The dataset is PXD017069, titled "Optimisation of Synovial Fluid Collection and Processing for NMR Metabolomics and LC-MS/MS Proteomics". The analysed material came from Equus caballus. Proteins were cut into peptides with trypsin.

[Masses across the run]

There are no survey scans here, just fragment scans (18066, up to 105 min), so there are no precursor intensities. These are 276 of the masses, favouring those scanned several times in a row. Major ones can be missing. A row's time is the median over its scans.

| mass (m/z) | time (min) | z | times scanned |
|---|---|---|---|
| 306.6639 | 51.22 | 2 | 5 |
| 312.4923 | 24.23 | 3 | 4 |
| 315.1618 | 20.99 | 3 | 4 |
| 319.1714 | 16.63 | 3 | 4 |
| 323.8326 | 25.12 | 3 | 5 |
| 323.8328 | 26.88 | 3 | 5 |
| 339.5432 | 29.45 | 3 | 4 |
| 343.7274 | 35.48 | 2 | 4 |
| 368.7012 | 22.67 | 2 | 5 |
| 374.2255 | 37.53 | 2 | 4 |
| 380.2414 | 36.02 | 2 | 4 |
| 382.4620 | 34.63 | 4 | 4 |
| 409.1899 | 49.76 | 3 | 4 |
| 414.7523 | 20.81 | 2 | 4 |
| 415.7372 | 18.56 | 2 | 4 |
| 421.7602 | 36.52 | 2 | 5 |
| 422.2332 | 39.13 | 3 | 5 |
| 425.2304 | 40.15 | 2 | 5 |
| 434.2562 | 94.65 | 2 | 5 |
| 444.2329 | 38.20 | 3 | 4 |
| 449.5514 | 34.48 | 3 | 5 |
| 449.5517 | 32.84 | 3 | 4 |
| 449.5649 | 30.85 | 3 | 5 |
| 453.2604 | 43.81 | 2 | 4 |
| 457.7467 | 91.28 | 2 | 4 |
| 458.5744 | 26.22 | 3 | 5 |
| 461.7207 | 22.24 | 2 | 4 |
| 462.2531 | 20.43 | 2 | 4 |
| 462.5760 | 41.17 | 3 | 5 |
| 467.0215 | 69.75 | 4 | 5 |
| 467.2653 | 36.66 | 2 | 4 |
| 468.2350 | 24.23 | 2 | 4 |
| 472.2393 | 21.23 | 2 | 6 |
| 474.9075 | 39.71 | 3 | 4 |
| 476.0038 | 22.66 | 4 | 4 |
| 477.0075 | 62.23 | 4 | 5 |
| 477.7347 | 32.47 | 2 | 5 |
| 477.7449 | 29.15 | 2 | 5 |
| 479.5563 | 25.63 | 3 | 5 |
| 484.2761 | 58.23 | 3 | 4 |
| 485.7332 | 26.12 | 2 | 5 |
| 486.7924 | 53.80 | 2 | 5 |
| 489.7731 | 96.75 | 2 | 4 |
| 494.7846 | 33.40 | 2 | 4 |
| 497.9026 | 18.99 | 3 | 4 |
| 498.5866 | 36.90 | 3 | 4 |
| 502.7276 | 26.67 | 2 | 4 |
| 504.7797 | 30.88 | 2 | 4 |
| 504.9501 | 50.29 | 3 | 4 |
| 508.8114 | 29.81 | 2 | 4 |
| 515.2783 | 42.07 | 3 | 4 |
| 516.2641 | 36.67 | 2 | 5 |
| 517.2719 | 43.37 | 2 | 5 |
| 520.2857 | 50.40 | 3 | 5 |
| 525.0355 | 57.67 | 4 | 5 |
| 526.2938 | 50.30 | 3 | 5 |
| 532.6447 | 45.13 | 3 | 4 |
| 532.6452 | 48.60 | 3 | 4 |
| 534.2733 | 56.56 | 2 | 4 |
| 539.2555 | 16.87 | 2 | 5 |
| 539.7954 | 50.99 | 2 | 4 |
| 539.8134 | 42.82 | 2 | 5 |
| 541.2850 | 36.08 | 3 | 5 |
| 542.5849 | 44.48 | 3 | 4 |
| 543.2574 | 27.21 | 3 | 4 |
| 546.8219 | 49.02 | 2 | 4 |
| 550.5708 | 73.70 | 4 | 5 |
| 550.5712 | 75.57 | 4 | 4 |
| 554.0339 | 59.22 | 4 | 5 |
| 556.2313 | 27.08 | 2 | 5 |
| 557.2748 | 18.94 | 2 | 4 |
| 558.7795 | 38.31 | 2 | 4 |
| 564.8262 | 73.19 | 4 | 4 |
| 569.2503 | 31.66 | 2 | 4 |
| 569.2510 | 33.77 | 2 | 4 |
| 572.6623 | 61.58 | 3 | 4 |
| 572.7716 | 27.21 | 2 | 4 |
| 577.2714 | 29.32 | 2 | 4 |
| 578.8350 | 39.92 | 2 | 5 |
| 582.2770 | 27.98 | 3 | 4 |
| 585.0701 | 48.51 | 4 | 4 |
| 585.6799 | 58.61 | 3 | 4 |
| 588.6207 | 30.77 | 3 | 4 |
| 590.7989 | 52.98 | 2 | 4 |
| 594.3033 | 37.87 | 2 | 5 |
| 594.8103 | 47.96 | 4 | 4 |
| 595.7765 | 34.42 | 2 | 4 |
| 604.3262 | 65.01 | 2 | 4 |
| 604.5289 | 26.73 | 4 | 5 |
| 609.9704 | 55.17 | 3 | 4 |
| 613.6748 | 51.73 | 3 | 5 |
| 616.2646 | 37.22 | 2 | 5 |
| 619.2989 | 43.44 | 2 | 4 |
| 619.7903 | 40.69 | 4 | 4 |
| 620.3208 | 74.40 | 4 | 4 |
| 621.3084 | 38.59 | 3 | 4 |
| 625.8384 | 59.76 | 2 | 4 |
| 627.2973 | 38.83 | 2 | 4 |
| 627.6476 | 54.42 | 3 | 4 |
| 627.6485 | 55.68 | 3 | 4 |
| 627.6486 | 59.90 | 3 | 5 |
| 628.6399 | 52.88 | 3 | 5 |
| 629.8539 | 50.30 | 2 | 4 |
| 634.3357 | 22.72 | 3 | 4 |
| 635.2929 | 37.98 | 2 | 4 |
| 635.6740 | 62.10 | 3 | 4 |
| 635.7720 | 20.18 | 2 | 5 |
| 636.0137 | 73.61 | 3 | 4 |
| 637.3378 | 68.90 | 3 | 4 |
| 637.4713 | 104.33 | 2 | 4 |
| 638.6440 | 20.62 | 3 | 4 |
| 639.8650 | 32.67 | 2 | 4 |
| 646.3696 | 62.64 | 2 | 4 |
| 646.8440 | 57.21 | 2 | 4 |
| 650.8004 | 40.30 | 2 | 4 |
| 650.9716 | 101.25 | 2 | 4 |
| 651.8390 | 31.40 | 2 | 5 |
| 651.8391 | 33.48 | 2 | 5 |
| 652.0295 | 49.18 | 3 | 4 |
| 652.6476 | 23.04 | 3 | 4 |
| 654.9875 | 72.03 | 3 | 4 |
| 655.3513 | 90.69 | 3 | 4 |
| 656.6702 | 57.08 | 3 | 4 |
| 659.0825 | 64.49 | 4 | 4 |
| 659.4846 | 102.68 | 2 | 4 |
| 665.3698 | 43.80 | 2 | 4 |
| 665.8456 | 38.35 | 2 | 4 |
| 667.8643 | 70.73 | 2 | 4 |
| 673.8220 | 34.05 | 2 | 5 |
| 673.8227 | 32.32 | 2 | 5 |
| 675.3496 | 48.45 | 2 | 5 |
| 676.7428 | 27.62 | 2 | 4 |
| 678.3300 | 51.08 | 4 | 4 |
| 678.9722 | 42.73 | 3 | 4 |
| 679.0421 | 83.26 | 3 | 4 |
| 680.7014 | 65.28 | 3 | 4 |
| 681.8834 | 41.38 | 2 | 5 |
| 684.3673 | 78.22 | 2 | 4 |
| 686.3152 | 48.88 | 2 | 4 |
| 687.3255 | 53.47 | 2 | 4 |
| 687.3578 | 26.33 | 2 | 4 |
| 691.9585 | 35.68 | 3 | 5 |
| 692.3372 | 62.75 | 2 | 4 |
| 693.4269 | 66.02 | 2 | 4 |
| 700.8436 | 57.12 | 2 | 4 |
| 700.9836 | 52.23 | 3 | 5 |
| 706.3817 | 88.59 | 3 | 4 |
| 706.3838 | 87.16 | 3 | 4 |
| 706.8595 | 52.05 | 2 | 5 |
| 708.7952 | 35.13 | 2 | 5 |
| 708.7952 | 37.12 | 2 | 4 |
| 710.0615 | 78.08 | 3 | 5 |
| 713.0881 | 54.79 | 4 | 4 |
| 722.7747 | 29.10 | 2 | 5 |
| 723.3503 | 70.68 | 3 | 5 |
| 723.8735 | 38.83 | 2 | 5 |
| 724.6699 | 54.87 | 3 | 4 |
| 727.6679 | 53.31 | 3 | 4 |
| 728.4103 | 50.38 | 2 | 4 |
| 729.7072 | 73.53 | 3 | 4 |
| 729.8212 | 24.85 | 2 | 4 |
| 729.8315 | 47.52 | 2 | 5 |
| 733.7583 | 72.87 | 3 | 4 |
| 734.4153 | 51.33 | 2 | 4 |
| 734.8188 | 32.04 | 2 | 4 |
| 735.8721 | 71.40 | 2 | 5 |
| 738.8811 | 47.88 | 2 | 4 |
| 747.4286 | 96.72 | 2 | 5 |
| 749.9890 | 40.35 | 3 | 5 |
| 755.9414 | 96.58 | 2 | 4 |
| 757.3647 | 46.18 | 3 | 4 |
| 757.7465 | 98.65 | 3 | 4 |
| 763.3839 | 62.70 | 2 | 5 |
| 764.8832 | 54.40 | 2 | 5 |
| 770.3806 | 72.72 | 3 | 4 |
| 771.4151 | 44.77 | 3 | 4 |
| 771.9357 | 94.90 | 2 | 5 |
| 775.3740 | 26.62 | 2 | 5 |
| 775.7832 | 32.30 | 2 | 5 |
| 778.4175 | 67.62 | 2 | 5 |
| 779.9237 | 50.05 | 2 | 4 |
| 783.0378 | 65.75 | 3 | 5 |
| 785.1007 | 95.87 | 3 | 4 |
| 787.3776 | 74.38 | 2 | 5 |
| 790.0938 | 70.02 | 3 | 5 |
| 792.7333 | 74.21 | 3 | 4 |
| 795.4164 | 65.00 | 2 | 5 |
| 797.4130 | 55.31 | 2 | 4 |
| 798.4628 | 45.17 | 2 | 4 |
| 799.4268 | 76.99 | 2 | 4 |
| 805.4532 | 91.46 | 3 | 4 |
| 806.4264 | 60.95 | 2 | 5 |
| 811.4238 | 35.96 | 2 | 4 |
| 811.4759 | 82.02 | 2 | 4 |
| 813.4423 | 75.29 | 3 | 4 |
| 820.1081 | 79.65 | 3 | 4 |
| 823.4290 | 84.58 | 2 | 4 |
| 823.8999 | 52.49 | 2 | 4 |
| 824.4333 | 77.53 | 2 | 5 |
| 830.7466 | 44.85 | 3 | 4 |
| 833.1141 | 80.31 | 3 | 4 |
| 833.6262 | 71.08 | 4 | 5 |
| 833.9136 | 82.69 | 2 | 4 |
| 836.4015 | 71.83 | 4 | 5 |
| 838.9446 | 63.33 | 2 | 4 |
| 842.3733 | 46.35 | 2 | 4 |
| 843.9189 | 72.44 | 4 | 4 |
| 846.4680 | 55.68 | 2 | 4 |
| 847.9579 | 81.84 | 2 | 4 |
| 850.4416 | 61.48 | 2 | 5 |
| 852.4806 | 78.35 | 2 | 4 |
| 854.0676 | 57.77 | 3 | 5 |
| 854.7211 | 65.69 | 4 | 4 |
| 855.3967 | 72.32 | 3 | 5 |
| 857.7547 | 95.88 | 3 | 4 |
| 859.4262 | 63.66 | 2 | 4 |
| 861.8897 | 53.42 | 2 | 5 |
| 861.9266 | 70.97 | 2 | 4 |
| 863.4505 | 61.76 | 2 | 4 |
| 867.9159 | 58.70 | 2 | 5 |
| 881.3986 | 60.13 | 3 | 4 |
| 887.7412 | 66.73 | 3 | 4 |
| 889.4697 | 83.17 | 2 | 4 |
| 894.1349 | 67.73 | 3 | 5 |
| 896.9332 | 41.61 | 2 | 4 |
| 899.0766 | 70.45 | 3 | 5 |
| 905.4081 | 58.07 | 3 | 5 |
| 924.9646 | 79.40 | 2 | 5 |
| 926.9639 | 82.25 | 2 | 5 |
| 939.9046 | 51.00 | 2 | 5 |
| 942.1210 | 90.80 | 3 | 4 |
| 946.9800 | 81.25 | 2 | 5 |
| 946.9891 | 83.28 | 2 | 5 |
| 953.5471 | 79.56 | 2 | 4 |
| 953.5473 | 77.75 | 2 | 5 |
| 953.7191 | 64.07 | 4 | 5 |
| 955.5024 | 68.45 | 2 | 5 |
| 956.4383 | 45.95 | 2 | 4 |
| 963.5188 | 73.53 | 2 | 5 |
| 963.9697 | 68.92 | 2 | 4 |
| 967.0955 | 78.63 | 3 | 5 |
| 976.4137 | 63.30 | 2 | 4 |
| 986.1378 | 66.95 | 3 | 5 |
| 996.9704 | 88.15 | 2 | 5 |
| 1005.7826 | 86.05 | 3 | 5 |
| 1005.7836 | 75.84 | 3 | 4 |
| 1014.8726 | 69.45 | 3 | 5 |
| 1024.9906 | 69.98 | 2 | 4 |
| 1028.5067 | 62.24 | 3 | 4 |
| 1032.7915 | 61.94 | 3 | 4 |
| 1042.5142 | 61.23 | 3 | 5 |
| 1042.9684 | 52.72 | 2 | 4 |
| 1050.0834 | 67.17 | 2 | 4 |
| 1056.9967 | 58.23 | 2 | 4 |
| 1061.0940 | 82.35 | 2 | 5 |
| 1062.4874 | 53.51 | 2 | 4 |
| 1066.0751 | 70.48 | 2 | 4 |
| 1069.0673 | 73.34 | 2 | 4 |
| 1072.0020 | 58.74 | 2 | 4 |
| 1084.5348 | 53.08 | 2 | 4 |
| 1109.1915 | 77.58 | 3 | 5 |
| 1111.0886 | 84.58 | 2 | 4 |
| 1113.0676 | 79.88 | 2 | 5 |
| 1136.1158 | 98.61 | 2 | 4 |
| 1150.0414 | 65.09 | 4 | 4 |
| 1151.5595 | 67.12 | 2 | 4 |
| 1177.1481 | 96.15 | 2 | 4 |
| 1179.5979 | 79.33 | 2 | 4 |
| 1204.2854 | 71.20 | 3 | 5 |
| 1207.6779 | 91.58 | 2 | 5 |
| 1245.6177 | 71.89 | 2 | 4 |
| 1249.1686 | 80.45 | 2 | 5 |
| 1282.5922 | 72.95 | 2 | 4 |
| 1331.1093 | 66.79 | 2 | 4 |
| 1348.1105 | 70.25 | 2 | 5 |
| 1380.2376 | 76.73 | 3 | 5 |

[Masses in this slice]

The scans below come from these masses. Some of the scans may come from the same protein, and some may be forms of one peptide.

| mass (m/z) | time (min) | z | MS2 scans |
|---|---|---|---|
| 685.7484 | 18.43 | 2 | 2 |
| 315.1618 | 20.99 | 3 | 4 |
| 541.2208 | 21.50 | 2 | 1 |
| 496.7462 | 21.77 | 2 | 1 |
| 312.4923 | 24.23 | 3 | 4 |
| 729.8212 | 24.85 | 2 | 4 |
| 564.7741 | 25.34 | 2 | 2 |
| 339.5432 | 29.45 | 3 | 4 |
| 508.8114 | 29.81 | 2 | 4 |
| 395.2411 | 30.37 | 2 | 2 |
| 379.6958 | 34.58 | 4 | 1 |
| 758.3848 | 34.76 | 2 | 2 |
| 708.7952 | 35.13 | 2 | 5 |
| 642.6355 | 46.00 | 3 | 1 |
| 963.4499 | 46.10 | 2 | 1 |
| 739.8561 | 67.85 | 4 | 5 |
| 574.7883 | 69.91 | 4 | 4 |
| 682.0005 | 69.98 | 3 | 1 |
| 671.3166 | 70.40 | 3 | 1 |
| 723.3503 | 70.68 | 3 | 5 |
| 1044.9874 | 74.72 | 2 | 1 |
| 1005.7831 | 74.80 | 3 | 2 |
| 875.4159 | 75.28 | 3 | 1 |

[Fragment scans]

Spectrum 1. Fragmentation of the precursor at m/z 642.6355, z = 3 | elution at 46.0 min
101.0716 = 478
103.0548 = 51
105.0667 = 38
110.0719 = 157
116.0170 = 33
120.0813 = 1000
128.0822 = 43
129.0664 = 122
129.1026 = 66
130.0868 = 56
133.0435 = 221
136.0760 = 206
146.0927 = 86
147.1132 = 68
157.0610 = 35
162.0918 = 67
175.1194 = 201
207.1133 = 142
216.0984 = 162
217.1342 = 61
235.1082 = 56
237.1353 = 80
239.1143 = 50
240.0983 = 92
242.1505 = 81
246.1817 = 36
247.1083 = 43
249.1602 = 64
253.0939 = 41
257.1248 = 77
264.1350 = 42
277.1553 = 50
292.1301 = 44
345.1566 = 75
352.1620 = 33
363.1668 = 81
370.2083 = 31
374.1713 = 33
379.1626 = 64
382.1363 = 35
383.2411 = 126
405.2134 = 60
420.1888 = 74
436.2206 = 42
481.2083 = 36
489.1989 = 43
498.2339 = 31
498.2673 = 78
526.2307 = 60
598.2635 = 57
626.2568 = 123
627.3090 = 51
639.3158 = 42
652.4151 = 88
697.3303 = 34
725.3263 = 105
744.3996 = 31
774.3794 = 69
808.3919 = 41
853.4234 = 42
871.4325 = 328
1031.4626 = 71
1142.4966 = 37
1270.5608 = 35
Peak labels: 120.08 = imm. F, 101.07 = imm. Q, 871.43 = y7, 133.04 = imm. C(cam), 136.08 = imm. Y, 216.10 = internal SQ, 110.07 = imm. H, 207.11 = a2, 383.24 = y3, 626.26 = internal PFEDH, 725.33 = internal PFEDHV, 363.17 = b3, 242.15 = internal LQ, 237.14 = internal HV, 498.27 = y4, 257.12 = internal QQ, 345.16 = b3-H2O, 1031.46 = y8, 774.38 = y6, 147.11 = y1, 129.10 = y1-H2O, 379.16 = internal SQY, 249.16 = internal YL-CO, 405.21 = internal QYL, 526.23 = b4, 235.11 = b2, 130.09 = y1-NH3, 627.31 = y5, 277.16 = internal YL, 292.13 = internal QY, 489.20 = internal PFED, 264.14 = internal QY-CO, 436.22 = y7^2, 639.32 = b5, 853.42 = y7-H2O, 253.09 = internal DH, 1142.50 = y9-NH3, 246.18 = y2, 481.21 = internal EDHV, 382.14 = internal EDH, 1270.56 = y10-NH3, 352.16 = internal DHV, 374.17 = internal PFE, 370.21 = internal LQQ, 498.23 = a4
Hits:
1) FSQYLQQC(cam)PFEDHVK (confident)
Protein: Albumin (ALB, P35747)

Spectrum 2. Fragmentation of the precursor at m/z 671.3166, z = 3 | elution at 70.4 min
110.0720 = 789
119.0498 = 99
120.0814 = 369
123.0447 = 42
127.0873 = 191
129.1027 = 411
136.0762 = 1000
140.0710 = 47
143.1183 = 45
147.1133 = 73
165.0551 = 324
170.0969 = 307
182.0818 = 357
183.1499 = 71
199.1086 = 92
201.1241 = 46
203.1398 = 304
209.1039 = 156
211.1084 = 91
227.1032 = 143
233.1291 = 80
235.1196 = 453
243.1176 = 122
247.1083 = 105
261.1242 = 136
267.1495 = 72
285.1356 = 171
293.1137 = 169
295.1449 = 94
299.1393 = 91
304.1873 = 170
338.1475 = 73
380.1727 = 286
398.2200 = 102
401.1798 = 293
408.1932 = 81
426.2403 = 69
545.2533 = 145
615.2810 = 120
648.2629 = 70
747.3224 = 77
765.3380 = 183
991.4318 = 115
Peak labels: 136.08 = imm. Y, 110.07 = imm. H, 235.12 = b2, 120.08 = imm. F, 182.08 = y1, 380.17 = b3-H2O, 765.34 = b6, 285.14 = internal FH, 293.11 = y2-H2O, 209.10 = internal HA, 545.25 = b4, 227.10 = internal PE, 261.12 = internal PY, 991.43 = b8, 398.22 = internal LFH, 199.11 = internal PE-CO, 408.19 = internal PYF, 233.13 = internal PY-CO, 747.32 = b6-H2O, 338.15 = internal HAE, 648.26 = y5
Hits:
1) HPYFYGPELLFHAEEY (probable)
Protein: Albumin (ALB, P35747)

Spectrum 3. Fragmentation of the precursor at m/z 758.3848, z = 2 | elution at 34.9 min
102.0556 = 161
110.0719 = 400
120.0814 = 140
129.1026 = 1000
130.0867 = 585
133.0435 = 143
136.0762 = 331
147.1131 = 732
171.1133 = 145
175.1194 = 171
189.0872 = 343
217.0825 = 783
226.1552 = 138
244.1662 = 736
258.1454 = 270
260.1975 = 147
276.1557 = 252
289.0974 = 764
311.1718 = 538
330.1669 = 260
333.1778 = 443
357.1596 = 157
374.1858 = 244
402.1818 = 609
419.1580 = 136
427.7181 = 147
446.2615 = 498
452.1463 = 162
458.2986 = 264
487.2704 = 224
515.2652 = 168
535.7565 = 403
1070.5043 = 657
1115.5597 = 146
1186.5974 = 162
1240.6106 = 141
Peak labels: 129.10 = y1-H2O, 217.08 = b2, 147.11 = y1, 1070.50 = b9, 130.09 = y1-NH3, 446.26 = y4, 333.18 = y3, 535.76 = b9^2, 110.07 = imm. H, 189.09 = a2, 258.15 = y2-H2O, 330.17 = b3, 276.16 = y2, 1186.60 = y10, 102.06 = imm. E, 1115.56 = y9, 171.11 = internal LG, 1240.61 = b11, 120.08 = imm. F
Hits:
1) SEIAHRFNDLGEK (confident)
Protein: Albumin (ALB, P35747)

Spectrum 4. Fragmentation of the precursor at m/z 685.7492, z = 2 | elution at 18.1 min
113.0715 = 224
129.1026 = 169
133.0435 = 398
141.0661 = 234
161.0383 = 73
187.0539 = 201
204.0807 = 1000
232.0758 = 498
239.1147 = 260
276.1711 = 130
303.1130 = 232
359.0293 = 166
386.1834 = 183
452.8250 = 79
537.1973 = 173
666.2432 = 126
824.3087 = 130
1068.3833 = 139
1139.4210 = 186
Peak labels: 204.08 = a2, 232.08 = b2, 133.04 = a1, 303.11 = b3, 1139.42 = y10, 537.20 = y4, 129.10 = y1-H2O, 1068.38 = y9, 824.31 = y7, 666.24 = y5
Hits:
1) C(cam)AADESAEN(deam)C(cam)DK (probable)
Protein: Albumin (ALB, P35747)

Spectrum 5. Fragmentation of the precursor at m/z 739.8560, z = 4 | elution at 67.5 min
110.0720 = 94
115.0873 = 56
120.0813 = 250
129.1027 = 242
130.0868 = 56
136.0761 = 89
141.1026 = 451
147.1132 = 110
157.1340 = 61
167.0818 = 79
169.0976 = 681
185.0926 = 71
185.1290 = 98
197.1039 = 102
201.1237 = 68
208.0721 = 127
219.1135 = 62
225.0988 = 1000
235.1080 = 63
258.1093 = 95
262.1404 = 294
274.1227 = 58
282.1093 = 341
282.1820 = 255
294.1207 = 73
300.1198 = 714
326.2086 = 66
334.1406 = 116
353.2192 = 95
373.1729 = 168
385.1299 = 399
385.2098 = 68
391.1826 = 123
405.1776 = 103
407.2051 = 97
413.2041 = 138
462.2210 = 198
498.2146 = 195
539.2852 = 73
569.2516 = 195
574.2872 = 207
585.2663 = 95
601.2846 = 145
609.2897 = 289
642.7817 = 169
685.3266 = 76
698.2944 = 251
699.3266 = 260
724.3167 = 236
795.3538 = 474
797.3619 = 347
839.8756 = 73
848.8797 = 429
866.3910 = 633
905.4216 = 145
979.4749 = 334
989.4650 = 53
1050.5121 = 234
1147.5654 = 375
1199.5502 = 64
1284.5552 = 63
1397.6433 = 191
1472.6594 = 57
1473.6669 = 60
Peak labels: 225.10 = b2, 300.12 = internal PSD, 169.10 = internal PA, 866.39 = y8, 795.35 = y7, 141.10 = internal PA-CO, 848.88 = b15^2, 385.13 = b3, 1147.57 = y11, 797.36 = b7, 282.11 = internal PSD-H2O, 979.47 = y9, 262.14 = y2, 609.29 = y5, 699.33 = b12^2, 282.18 = internal LPA, 698.29 = b6, 120.08 = imm. F, 129.10 = y1-H2O, 724.32 = y6, 1050.51 = y10, 574.29 = y11^2, 462.22 = y4, 569.25 = b5, 498.21 = b4, 1397.64 = b12, 642.78 = b11^2, 373.17 = y3-H2O, 905.42 = b16^2, 413.20 = internal DLPS, 391.18 = y3, 334.14 = internal ADF, 147.11 = y1, 405.18 = internal AADF, 197.10 = a2, 185.13 = internal IA, 353.22 = internal PALA, 585.27 = b10^2, 258.11 = internal AAD, 110.07 = imm. H, 167.08 = internal PS-H2O, 839.88 = b15-H2O^2, 539.29 = internal PALAAD, 185.09 = internal PS, 1284.56 = b11, 219.11 = internal FA, 157.13 = internal IA-CO, 274.12 = internal C(cam)I, 130.09 = y1-NH3, 989.47 = b18^2
Hits:
1) SHC(cam)IAEVKEDDLPSDLPALAADFAEDK (confident)
Protein: Albumin (ALB, P35747)

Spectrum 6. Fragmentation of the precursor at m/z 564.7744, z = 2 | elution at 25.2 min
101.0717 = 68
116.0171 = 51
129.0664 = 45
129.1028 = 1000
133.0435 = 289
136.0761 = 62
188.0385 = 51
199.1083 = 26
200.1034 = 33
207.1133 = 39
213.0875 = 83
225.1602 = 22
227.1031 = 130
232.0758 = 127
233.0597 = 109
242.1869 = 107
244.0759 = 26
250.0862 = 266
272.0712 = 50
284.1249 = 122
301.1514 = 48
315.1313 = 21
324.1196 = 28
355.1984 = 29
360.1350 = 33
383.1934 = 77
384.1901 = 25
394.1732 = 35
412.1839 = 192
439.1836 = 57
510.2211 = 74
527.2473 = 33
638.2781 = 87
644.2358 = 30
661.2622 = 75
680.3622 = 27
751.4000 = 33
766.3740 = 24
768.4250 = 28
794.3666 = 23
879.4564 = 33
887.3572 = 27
Peak labels: 133.04 = imm. C(cam), 250.09 = y2, 232.08 = y2-H2O, 242.19 = b2, 661.26 = y6, 101.07 = imm. Q, 751.40 = b7, 360.14 = y3-H2O, 879.46 = b8, 644.24 = y6-NH3, 680.36 = b6, 887.36 = y8, 225.16 = b2-NH3
Hits:
1) LKPEPDAQC(cam)A (confident)
Protein: Albumin (ALB, P35747)

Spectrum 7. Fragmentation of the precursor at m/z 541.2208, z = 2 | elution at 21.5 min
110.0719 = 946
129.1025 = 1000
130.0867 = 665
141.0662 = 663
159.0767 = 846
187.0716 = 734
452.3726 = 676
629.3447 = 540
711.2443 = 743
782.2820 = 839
Peak labels: 129.10 = y1-H2O, 159.08 = a2, 782.28 = y6, 711.24 = y5, 187.07 = b2, 130.09 = y1-NH3
Hits:
1) GELADC(cam)C(cam)EK (probable)
Protein: Albumin (ALB, P35747)

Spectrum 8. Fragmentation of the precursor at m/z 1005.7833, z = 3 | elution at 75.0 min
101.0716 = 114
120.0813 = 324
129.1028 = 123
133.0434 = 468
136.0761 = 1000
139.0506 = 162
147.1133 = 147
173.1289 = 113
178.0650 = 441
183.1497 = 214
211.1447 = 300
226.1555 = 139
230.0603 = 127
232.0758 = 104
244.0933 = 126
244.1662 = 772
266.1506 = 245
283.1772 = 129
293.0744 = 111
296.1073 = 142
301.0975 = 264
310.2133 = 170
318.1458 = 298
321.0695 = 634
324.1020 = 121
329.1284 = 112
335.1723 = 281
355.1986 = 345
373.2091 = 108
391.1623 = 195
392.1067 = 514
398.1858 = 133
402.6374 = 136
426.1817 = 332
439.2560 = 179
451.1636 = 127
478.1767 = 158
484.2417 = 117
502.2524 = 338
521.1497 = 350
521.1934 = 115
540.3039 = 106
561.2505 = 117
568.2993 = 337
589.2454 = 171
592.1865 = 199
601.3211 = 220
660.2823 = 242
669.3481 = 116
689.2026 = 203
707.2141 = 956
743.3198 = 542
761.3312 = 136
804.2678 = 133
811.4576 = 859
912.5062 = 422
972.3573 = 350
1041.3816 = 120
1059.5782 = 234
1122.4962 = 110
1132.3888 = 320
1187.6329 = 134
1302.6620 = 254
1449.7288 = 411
Peak labels: 136.08 = imm. Y, 707.21 = b6, 811.46 = y7, 244.17 = y2, 321.07 = b2, 392.11 = b3, 133.04 = a1, 912.51 = y8, 1449.73 = y12, 521.15 = b4, 972.36 = b9, 355.20 = y3-H2O, 502.25 = y4, 568.30 = internal PLVEE, 426.18 = internal PPAC(cam), 120.08 = imm. F, 1132.39 = b10, 211.14 = internal PL, 1302.66 = y11, 266.15 = internal PPA, 660.28 = internal PPAC(cam)YA, 1059.58 = y9, 601.32 = y5, 183.15 = internal PL-CO, 689.20 = b6-H2O, 592.19 = b5, 391.16 = internal FDQ, 439.26 = internal PLVE, 589.25 = internal PPAC(cam)Y, 310.21 = internal PLV, 147.11 = y1, 296.11 = internal C(cam)Y-CO, 226.16 = y2-H2O, 1187.63 = y10, 804.27 = b7, 244.09 = internal DQ, 129.10 = y1-H2O, 324.10 = internal C(cam)Y, 484.24 = y4-H2O, 101.07 = imm. Q, 329.13 = internal PAC(cam), 293.07 = a2, 373.21 = y3, 232.08 = internal C(cam)A
Hits:
1) C(cam)C(cam)AEADPPAC(cam)YATVFDQFTPLVEEPK (confident)
Protein: a variant or close relative of Albumin (ALB, P35747)

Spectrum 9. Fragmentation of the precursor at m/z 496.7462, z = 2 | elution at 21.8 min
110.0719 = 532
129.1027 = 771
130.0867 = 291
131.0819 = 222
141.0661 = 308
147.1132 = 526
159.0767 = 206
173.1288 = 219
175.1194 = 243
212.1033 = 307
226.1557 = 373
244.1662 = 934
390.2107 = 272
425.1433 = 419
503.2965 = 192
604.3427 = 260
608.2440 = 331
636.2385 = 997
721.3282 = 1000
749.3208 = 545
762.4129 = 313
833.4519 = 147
Peak labels: 721.33 = a6, 636.24 = b5, 244.17 = y2, 129.10 = y1-H2O, 749.32 = b6, 110.07 = imm. H, 147.11 = y1, 425.14 = b3, 226.16 = y2-H2O, 608.24 = a5, 212.10 = internal PN, 130.09 = y1-NH3
Hits:
1) DDH(cam)PNLPK (possible)
2) DD(cam)HPNLPK (unlikely)
3) D(cam)DHPNLPK (unlikely)
The site of the modification is ambiguous.
Protein: Albumin (ALB, P35747), if the peptide is right

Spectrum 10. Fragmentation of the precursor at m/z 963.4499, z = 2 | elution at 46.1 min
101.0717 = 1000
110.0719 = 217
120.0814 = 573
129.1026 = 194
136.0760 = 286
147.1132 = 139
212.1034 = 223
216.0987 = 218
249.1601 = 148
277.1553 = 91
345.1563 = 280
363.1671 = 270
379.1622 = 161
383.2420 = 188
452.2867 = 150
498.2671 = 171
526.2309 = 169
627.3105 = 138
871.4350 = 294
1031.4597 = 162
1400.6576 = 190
Same neutral mass as scan 1, in a different charge state and at about the same time. Shared peaks include scan 1's b3, b4, y1, y3, y4, y5, y7 and y8.
Peak labels: 101.07 = imm. Q, 120.08 = imm. F, 871.44 = y7, 136.08 = imm. Y, 345.16 = b3-H2O, 363.17 = b3, 216.10 = internal SQ, 110.07 = imm. H, 129.10 = y1-H2O, 1400.66 = y11, 383.24 = y3, 498.27 = y4, 526.23 = b4, 1031.46 = y8, 379.16 = internal SQY, 249.16 = internal YL-CO, 147.11 = y1, 627.31 = y5, 277.16 = internal YL
Hits:
1) FSQYLQQC(cam)PFEDHVK (confident)
Protein: Albumin (ALB, P35747)

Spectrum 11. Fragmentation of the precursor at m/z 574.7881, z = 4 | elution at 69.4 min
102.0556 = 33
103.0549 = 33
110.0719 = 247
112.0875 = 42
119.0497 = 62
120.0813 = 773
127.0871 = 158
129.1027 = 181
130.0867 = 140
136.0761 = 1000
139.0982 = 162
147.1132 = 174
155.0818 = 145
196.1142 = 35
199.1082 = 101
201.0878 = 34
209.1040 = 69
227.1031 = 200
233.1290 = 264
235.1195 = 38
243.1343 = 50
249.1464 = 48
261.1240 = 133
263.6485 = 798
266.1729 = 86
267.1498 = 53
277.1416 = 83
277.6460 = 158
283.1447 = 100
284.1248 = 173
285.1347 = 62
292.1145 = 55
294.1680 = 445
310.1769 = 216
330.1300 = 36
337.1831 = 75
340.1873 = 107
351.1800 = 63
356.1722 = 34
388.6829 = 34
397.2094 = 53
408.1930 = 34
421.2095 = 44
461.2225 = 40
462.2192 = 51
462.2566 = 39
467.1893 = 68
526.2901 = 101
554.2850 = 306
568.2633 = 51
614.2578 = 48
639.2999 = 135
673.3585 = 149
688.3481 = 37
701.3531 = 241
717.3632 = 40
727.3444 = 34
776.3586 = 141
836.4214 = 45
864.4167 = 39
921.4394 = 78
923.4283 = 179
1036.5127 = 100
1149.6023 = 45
Peak labels: 136.08 = imm. Y, 120.08 = imm. F, 294.17 = b2, 554.29 = b4, 233.13 = internal PY-CO, 110.07 = imm. H, 701.35 = b5, 310.18 = y2, 227.10 = internal PE, 129.10 = y1-H2O, 923.43 = y7, 147.11 = y1, 284.12 = internal GPE, 127.09 = internal GP-CO, 277.65 = b4^2, 673.36 = a5, 155.08 = internal GP, 776.36 = y6, 130.09 = y1-NH3, 639.30 = y5, 261.12 = internal PY, 340.19 = internal PEL, 199.11 = internal PE-CO, 526.29 = a4, 1036.51 = y8, 266.17 = a2, 277.14 = b2-NH3, 921.44 = b7, 209.10 = internal HA, 467.19 = internal HAEE, 351.18 = b5^2, 285.13 = internal FH, 397.21 = internal GPEL, 462.22 = y7^2, 568.26 = y4, 243.13 = internal EL, 836.42 = a6, 1149.60 = y9, 421.21 = y3-H2O, 112.09 = imm. R-NH3, 461.22 = b7^2, 864.42 = b6, 235.12 = internal HP, 688.35 = y11^2, 330.13 = internal AEE, 196.11 = b3^2, 388.68 = y6^2, 408.19 = internal PYF, 356.17 = internal FHA, 201.09 = internal AE, 102.06 = imm. E
Hits:
1) RHPYFYGPELLFHAEEYK (confident)
Protein: Albumin (ALB, P35747)

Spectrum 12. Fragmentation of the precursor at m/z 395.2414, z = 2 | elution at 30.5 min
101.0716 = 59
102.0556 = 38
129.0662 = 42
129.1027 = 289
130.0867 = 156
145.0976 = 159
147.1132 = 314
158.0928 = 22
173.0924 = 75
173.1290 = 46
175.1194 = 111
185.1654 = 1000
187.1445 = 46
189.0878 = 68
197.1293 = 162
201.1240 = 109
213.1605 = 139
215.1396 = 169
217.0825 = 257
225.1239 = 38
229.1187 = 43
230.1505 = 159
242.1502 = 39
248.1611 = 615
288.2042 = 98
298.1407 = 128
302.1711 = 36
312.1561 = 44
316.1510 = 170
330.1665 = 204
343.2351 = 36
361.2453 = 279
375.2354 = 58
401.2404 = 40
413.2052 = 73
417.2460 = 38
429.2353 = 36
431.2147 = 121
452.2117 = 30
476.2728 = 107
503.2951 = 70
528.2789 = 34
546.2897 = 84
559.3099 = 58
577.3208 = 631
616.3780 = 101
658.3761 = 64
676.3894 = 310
Peak labels: 185.17 = a2, 577.32 = y5, 248.16 = y2, 147.11 = y1, 676.39 = y6, 129.10 = y1-H2O, 361.25 = y3, 217.08 = internal TD, 330.17 = internal TDL, 316.15 = internal VTD, 215.14 = internal LT, 197.13 = internal LT-H2O, 230.15 = y2-H2O, 130.09 = y1-NH3, 213.16 = b2, 298.14 = internal VTD-H2O, 431.21 = internal TDLT, 201.12 = internal VT, 476.27 = y4, 189.09 = internal TD-CO, 658.38 = y6-H2O, 559.31 = y5-H2O, 187.14 = internal LT-CO, 173.13 = internal VT-CO, 312.16 = internal TDL-H2O, 229.12 = internal DL, 401.24 = a4, 343.24 = y3-H2O, 429.24 = b4
Hits:
1) IVTDLTK (likely)
2) LVTDLTK (unlikely)
The sequence fits with Ile and with Leu.
Protein: Albumin (ALB, P35747)

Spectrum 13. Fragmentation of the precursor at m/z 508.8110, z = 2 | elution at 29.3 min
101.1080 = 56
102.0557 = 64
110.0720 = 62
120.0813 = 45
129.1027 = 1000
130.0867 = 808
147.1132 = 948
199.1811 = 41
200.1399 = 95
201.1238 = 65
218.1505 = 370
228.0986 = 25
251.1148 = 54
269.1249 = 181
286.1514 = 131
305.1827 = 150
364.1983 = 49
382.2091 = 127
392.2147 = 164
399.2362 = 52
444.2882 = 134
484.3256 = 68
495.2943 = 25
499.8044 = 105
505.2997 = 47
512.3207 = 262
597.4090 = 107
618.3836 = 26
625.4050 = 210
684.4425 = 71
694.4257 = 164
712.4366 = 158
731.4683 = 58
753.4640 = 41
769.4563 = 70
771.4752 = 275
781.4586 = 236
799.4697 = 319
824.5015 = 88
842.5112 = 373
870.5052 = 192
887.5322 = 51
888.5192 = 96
Peak labels: 129.10 = y1-H2O, 147.11 = y1, 130.09 = y1-NH3, 842.51 = a8, 218.15 = y2, 799.47 = b7, 771.48 = a7, 512.32 = b4, 781.46 = b7-H2O, 625.41 = b5, 870.51 = b8, 269.12 = b2-NH3, 694.43 = b6-H2O, 392.21 = y4, 712.44 = b6, 305.18 = y3, 444.29 = y8^2, 286.15 = b2, 382.21 = b3-NH3, 597.41 = a5, 499.80 = parent-H2O^2, 200.14 = y2-H2O, 684.44 = a6, 484.33 = a4, 201.12 = y2-NH3, 102.06 = a1, 731.47 = y7, 101.11 = imm. K, 399.24 = b3, 505.30 = y5, 618.38 = y6, 495.29 = b4-NH3
Hits:
1) ERILLSSAK (confident)
Protein: Albumin (ALB, P35747)

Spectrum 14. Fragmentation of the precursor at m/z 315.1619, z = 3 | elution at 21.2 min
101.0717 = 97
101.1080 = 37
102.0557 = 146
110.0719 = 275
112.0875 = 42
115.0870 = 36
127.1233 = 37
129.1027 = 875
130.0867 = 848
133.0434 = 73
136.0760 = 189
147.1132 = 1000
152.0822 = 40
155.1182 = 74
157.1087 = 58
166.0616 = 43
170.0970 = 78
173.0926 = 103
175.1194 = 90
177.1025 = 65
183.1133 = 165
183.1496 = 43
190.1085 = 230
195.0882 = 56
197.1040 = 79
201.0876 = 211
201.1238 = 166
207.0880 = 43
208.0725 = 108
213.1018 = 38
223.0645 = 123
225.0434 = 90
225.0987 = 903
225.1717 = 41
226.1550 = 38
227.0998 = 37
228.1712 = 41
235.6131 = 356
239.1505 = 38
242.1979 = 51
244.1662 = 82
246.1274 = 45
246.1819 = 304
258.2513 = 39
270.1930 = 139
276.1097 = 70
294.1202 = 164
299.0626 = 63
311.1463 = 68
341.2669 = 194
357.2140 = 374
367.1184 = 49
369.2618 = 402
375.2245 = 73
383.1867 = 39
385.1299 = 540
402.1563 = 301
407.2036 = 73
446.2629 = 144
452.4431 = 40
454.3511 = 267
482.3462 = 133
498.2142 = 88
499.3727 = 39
Relative to scan 5, the neutral mass is about 2012.93 Da lighter. The peaks in common include that scan's b2, b3, b4 and y1.
Peak labels: 147.11 = y1, 225.10 = b2, 129.10 = y1-H2O, 130.09 = y1-NH3, 385.13 = b3, 357.21 = y3-H2O, 246.18 = y2, 110.07 = imm. H, 201.09 = internal AE, 102.06 = imm. E, 446.26 = y4, 173.09 = internal AE-CO, 498.21 = b4, 197.10 = a2, 375.22 = y3, 133.04 = imm. C(cam), 367.12 = b3-H2O, 207.09 = b2-H2O, 228.17 = y2-H2O, 101.11 = imm. K
Hits:
1) SHC(cam)IAEVK (confident)
Protein: Albumin (ALB, P35747)

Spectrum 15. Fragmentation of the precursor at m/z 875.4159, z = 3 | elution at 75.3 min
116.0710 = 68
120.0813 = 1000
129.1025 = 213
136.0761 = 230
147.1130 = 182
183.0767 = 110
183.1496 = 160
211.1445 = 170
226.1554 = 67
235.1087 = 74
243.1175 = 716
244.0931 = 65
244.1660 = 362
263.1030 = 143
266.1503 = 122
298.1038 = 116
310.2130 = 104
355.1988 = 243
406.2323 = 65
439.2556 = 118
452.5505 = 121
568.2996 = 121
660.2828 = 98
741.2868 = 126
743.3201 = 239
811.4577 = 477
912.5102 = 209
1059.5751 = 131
Compared with scan 8, the neutral mass is about 391.10 Da lighter. Recurring here: scan 8's y1, y2, y7, y8 and y9. Moved by the same mass: scan 8's b10 to 741.29 (b7 here).
Peak labels: 120.08 = imm. F, 243.12 = y4-NH3^2, 811.46 = y7, 244.17 = y2, 355.20 = y3-H2O, 136.08 = imm. Y, 129.10 = y1-H2O, 912.51 = y8, 147.11 = y1, 211.14 = internal PL, 183.15 = internal PL-CO, 263.10 = internal FD, 1059.58 = y9, 741.29 = b7, 266.15 = internal PPA, 568.30 = internal PLVEE, 439.26 = internal PLVE, 298.10 = b3-H2O, 183.08 = b2-H2O, 310.21 = internal PLV, 660.28 = internal PPAC(cam)YA, 235.11 = internal YA, 226.16 = y2-H2O, 244.09 = internal DQ, 406.23 = y7^2
Hits:
1) EADPPAC(cam)YATVFDQFTPLVEEPK (probable)
Protein: a variant or close relative of Albumin (ALB, P35747)

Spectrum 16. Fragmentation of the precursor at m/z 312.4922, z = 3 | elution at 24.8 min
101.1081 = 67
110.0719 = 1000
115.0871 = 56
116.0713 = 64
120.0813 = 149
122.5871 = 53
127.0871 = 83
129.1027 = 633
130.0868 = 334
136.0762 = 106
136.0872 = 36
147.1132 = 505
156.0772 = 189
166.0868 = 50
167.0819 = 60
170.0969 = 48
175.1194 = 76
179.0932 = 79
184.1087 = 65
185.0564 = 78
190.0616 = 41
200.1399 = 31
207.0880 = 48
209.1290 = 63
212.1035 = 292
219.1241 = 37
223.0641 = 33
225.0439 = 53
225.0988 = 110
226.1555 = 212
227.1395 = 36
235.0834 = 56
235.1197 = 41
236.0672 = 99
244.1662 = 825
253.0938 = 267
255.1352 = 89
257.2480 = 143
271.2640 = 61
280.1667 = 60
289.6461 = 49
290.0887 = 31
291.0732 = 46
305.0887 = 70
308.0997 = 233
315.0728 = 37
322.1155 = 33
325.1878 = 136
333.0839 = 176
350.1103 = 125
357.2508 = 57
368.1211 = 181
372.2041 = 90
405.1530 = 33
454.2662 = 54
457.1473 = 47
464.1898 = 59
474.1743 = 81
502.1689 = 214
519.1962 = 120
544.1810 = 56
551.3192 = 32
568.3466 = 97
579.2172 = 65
Peak labels: 110.07 = imm. H, 244.17 = y2, 129.10 = y1-H2O, 147.11 = y1, 130.09 = y1-NH3, 226.16 = y2-H2O, 368.12 = b3, 325.19 = internal PNL, 350.11 = b3-H2O, 568.35 = y5, 101.11 = imm. K, 579.22 = b5, 464.19 = internal DHPN, 357.25 = y3, 454.27 = y4-NH3, 122.59 = y2^2, 227.14 = y2-NH3, 551.32 = y5-NH3
Hits:
1) DDHPNLPK (probable)
Protein: Albumin (ALB, P35747)

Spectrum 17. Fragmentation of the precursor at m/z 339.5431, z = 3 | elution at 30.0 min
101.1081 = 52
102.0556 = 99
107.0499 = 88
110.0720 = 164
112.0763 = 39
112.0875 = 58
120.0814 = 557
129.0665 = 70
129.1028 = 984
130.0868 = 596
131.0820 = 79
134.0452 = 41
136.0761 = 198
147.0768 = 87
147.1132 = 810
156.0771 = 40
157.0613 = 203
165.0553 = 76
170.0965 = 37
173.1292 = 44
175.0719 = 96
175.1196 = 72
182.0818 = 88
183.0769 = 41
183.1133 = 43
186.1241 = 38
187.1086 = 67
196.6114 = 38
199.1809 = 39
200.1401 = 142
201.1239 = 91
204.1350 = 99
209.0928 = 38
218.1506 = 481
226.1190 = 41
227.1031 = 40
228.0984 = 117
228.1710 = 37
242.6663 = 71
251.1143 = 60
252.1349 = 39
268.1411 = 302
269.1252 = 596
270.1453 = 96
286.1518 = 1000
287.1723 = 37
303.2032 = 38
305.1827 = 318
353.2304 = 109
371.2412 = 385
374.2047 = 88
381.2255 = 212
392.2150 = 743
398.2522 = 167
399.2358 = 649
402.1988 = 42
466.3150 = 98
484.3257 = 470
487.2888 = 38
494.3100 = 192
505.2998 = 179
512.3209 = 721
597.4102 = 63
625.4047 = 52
The same neutral mass as scan 13, at another charge. Recurring here: scan 13's b3, b4, b5, y1, y2, y3, y4 and y5.
Peak labels: 286.15 = b2, 129.10 = y1-H2O, 147.11 = y1, 392.22 = y4, 512.32 = b4, 399.24 = b3, 130.09 = y1-NH3, 269.13 = b2-NH3, 218.15 = y2, 484.33 = a4, 371.24 = a3, 305.18 = y3, 268.14 = b2-H2O, 381.23 = b3-H2O, 157.06 = internal SS-H2O, 494.31 = b4-H2O, 505.30 = y5, 200.14 = y2-H2O, 102.06 = a1, 175.07 = internal SS, 201.12 = y2-NH3, 374.20 = y4-H2O, 147.08 = internal SS-CO, 597.41 = a5, 112.09 = imm. R-NH3, 101.11 = imm. K, 625.40 = b5, 196.61 = y4^2, 487.29 = y5-H2O, 287.17 = y3-H2O
Hits:
1) ERILLSSAK (confident)
Protein: Albumin (ALB, P35747)

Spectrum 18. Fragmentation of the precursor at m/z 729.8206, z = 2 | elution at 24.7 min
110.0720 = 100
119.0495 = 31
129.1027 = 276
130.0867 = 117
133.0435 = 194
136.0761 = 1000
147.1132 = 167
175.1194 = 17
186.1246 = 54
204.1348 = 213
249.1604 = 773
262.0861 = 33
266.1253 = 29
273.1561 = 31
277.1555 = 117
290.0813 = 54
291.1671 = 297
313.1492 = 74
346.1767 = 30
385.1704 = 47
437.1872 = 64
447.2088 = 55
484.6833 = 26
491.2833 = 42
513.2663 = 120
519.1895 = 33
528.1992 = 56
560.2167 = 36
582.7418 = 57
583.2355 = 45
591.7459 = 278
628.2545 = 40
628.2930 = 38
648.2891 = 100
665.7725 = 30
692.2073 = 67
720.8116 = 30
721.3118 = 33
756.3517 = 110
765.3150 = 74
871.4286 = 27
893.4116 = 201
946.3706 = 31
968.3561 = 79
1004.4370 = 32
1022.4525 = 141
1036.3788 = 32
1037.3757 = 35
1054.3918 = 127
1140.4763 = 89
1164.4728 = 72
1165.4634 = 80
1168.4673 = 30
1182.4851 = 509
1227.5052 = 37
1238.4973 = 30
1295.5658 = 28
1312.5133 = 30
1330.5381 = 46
Peak labels: 136.08 = imm. Y, 249.16 = a2, 1182.49 = y10, 291.17 = y3, 591.75 = y10^2, 129.10 = y1-H2O, 204.13 = y2, 893.41 = y8, 133.04 = imm. C(cam), 147.11 = y1, 1022.45 = y9, 130.09 = y1-NH3, 277.16 = b2, 756.35 = y7, 648.29 = y11^2, 110.07 = imm. H, 1140.48 = a9, 1165.46 = y10-NH3, 968.36 = b7, 1164.47 = y10-H2O, 437.19 = b3, 582.74 = y10-H2O^2, 528.20 = b8^2, 447.21 = y8^2, 186.12 = y2-H2O, 290.08 = internal C(cam)E, 583.24 = y10-NH3^2, 491.28 = y5, 628.25 = b10^2, 628.29 = y6, 1037.38 = b8-H2O, 519.19 = b8-H2O^2, 262.09 = internal C(cam)E-CO, 721.31 = parent-NH3^2, 1004.44 = y9-H2O, 273.16 = y3-H2O, 720.81 = parent-H2O^2, 1168.47 = b9, 266.13 = internal HQ, 1295.57 = y11, 484.68 = b7^2
Hits:
1) YIC(cam)EHQDSISGK with a sodium ion in place of a proton (+21.982 Da); the site is not settled (probable)
Protein: Albumin (ALB, P35747)

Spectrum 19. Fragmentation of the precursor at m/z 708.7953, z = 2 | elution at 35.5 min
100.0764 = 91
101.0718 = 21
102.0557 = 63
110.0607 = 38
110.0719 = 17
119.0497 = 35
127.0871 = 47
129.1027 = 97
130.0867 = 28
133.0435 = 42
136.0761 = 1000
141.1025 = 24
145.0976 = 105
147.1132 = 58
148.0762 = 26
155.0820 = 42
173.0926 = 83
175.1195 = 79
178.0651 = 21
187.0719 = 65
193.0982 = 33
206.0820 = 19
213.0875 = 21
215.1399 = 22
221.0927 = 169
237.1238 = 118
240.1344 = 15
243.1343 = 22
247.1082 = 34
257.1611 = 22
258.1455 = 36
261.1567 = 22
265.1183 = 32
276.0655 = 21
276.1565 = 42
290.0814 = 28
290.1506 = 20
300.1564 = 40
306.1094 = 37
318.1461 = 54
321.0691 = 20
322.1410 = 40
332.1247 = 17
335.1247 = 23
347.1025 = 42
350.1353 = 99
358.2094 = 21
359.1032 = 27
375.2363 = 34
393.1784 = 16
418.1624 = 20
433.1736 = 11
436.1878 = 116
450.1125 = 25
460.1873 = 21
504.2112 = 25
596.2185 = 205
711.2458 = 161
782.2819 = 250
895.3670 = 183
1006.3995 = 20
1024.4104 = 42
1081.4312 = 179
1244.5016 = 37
Peak labels: 136.08 = imm. Y, 782.28 = y6, 596.22 = y4, 895.37 = y7, 1081.43 = y9, 221.09 = internal YG, 711.25 = y5, 237.12 = internal TY-CO, 436.19 = y3, 145.10 = a2, 350.14 = internal YGE, 129.10 = y1-H2O, 173.09 = b2, 187.07 = internal GE, 102.06 = imm. E, 147.11 = y1, 318.15 = b3-H2O, 1024.41 = y8, 347.10 = internal ADC(cam), 155.08 = b2-H2O, 276.16 = y2, 133.04 = imm. C(cam), 322.14 = internal TYG, 300.16 = internal GEL, 1244.50 = y10, 258.15 = y2-H2O, 247.11 = internal TY-H2O, 193.10 = internal YG-CO, 265.12 = internal TY, 290.08 = internal C(cam)E, 130.09 = y1-NH3, 504.21 = b5-H2O, 450.11 = internal C(cam)C(cam)E, 215.14 = internal EL-CO, 243.13 = internal EL, 460.19 = internal LADC(cam), 276.07 = internal DC(cam), 1006.40 = y8-H2O, 321.07 = internal C(cam)C(cam), 332.12 = internal YGE-H2O, 393.18 = b4
Hits:
1) ATYGELADC(cam)C(cam)EK (confident)
Protein: Albumin (ALB, P35747)

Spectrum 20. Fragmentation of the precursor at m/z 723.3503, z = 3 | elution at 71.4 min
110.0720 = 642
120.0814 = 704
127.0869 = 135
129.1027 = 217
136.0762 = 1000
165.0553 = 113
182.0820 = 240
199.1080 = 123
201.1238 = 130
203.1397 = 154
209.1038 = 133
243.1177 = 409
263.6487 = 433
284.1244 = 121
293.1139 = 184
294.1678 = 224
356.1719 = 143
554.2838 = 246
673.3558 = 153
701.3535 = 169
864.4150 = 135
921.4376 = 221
Compared with scan 11, this peptide measures about 128.09 Da lighter. Recurring here: scan 11's b2, b4, b5, b6 and b7. Shifted by that mass: scan 11's y2 to 182.08 (y1 here).
Peak labels: 136.08 = imm. Y, 120.08 = imm. F, 110.07 = imm. H, 554.28 = b4, 182.08 = y1, 294.17 = b2, 921.44 = b7, 293.11 = y2-H2O, 701.35 = b5, 673.36 = a5, 356.17 = internal FHA, 864.42 = b6, 209.10 = internal HA, 284.12 = internal GPE
Hits:
1) RHPYFYGPELLFHAEEY (probable)
Protein: Albumin (ALB, P35747)

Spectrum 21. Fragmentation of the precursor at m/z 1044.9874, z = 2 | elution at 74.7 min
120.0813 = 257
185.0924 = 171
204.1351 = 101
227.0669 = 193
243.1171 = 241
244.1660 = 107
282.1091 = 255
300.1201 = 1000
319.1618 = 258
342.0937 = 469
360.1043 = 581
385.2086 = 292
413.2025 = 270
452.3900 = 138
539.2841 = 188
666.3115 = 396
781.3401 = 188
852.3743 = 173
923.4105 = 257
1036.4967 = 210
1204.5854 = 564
Peak labels: 300.12 = internal PSD, 360.10 = b3, 1204.59 = y11, 342.09 = b3-H2O, 666.31 = y5, 413.20 = internal DLPS, 319.16 = y2, 120.08 = imm. F, 923.41 = y8, 282.11 = internal PSD-H2O, 1036.50 = y9, 227.07 = b2-H2O, 539.28 = internal PALAAD, 781.34 = y6, 852.37 = y7, 185.09 = internal PS
Hits:
1) EDDLPSDLPALAADFAED(cam)K (unlikely)
2) EDDLPSDLPALAADFAEDK(cam) (unlikely)
The site of the modification is ambiguous.
Protein: Albumin (ALB, P35747), if the peptide is right

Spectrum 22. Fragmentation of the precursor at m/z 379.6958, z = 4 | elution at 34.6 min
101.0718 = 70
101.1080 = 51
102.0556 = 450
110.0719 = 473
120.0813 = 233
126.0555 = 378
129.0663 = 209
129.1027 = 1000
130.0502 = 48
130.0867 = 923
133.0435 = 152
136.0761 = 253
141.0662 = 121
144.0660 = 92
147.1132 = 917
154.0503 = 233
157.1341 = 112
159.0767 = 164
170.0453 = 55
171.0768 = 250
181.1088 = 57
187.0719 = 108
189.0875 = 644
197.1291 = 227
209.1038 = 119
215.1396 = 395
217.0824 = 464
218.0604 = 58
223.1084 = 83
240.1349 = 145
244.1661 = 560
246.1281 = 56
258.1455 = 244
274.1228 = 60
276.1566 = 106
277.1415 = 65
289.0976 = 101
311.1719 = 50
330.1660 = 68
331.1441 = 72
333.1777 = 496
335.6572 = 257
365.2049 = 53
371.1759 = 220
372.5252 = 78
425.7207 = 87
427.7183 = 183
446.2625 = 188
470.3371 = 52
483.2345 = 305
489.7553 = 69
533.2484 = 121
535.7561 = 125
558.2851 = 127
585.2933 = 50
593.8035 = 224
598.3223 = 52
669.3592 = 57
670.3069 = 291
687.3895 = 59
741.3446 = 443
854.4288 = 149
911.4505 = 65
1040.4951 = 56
Same neutral mass as scan 3, in a different charge state and at about the same time. Shared peaks include scan 3's b2, b3, b9^2, y1, y2, y3 and y4.
Peak labels: 129.10 = y1-H2O, 130.09 = y1-NH3, 147.11 = y1, 189.09 = a2, 333.18 = y3, 110.07 = imm. H, 217.08 = b2, 102.06 = imm. E, 258.15 = y2-H2O, 120.08 = imm. F, 593.80 = y10^2, 446.26 = y4, 558.29 = y9^2, 535.76 = b9^2, 533.25 = internal RFND, 276.16 = y2, 372.53 = y9^3, 489.76 = y8^2, 330.17 = b3, 365.20 = internal AHR, 101.11 = imm. K, 585.29 = y10-NH3^2
Hits:
1) SEIAHRFNDLGEK (confident)
Protein: Albumin (ALB, P35747)

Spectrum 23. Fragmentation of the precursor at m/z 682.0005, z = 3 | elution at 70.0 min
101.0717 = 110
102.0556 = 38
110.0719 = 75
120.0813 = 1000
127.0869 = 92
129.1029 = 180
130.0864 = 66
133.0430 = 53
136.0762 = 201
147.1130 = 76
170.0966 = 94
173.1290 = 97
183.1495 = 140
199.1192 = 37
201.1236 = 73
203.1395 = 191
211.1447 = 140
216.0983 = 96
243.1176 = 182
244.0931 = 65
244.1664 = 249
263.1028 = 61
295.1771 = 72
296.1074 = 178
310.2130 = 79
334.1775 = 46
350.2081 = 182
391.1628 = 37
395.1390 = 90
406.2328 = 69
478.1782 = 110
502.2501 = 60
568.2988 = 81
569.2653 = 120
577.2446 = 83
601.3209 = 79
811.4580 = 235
Relative to scan 15, the neutral mass is about 580.25 Da lighter. The peaks in common include scan 15's y1, y2, y7 and y7^2.
Peak labels: 120.08 = imm. F, 244.17 = y2, 811.46 = y7, 136.08 = imm. Y, 243.12 = y4-NH3^2, 129.10 = y1-H2O, 296.11 = a2, 183.15 = internal PL-CO, 211.14 = internal PL, 478.18 = b4-H2O, 101.07 = imm. Q, 173.13 = internal TV-CO, 216.10 = internal DQ-CO, 395.14 = b3, 577.24 = b5-H2O, 568.30 = internal PLVEE, 310.21 = internal PLV, 601.32 = y5, 147.11 = y1, 201.12 = internal TV, 406.23 = y7^2, 130.09 = y1-NH3, 244.09 = internal DQ, 263.10 = internal FD, 502.25 = y4, 133.04 = a1, 102.06 = imm. E, 391.16 = internal FDQ
Hits:
1) C(cam)YATVFDQFTPLVEEPK (probable)
Protein: a variant or close relative of Albumin (ALB, P35747)

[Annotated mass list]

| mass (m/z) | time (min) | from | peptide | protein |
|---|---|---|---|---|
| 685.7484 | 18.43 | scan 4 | C(cam)AADESAEN(deam)C(cam)DK | ALB |
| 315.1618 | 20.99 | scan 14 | SHC(cam)IAEVK | ALB |
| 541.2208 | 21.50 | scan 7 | GELADC(cam)C(cam)EK | ALB |
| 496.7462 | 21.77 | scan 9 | DDH(cam)PNLPK (only a guess) | ALB, if the peptide is right |
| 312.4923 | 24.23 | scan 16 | DDHPNLPK | ALB |
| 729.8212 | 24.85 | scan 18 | YIC(cam)EHQDSISGK with a sodium ion in place of a proton (+21.982 Da); the site is not settled | ALB |
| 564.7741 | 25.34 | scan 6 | LKPEPDAQC(cam)A | ALB |
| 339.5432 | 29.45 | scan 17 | ERILLSSAK | ALB |
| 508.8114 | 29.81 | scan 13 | ERILLSSAK | ALB |
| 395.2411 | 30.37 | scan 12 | IVTDLTK (I or L uncertain) | ALB |
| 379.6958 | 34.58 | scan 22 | SEIAHRFNDLGEK | ALB |
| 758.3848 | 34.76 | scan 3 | SEIAHRFNDLGEK | ALB |
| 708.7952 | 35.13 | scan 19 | ATYGELADC(cam)C(cam)EK | ALB |
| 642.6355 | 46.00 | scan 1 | FSQYLQQC(cam)PFEDHVK | ALB |
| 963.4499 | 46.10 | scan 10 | FSQYLQQC(cam)PFEDHVK | ALB |
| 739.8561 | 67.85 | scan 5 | SHC(cam)IAEVKEDDLPSDLPALAADFAEDK | ALB |
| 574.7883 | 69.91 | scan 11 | RHPYFYGPELLFHAEEYK | ALB |
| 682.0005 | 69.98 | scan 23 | C(cam)YATVFDQFTPLVEEPK | a variant or close relative of ALB |
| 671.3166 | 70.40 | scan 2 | HPYFYGPELLFHAEEY | ALB |
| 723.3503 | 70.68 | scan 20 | RHPYFYGPELLFHAEEY | ALB |
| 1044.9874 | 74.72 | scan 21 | EDDLPSDLPALAADFAED(cam)K (only a guess) | ALB, if the peptide is right |
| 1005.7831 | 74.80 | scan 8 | C(cam)C(cam)AEADPPAC(cam)YATVFDQFTPLVEEPK | a variant or close relative of ALB |
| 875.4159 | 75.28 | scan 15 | EADPPAC(cam)YATVFDQFTPLVEEPK | a variant or close relative of ALB |

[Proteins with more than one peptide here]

- Scans 1, 2, 3, 4, 5, 6, 7, 8, 10, 11, 12, 13, 14, 15, 16, 17, 18, 19, 20, 22 and 23: 18 peptides of Albumin (ALB, P35747) or of its close relatives. Scans 9 and 21 may belong here too.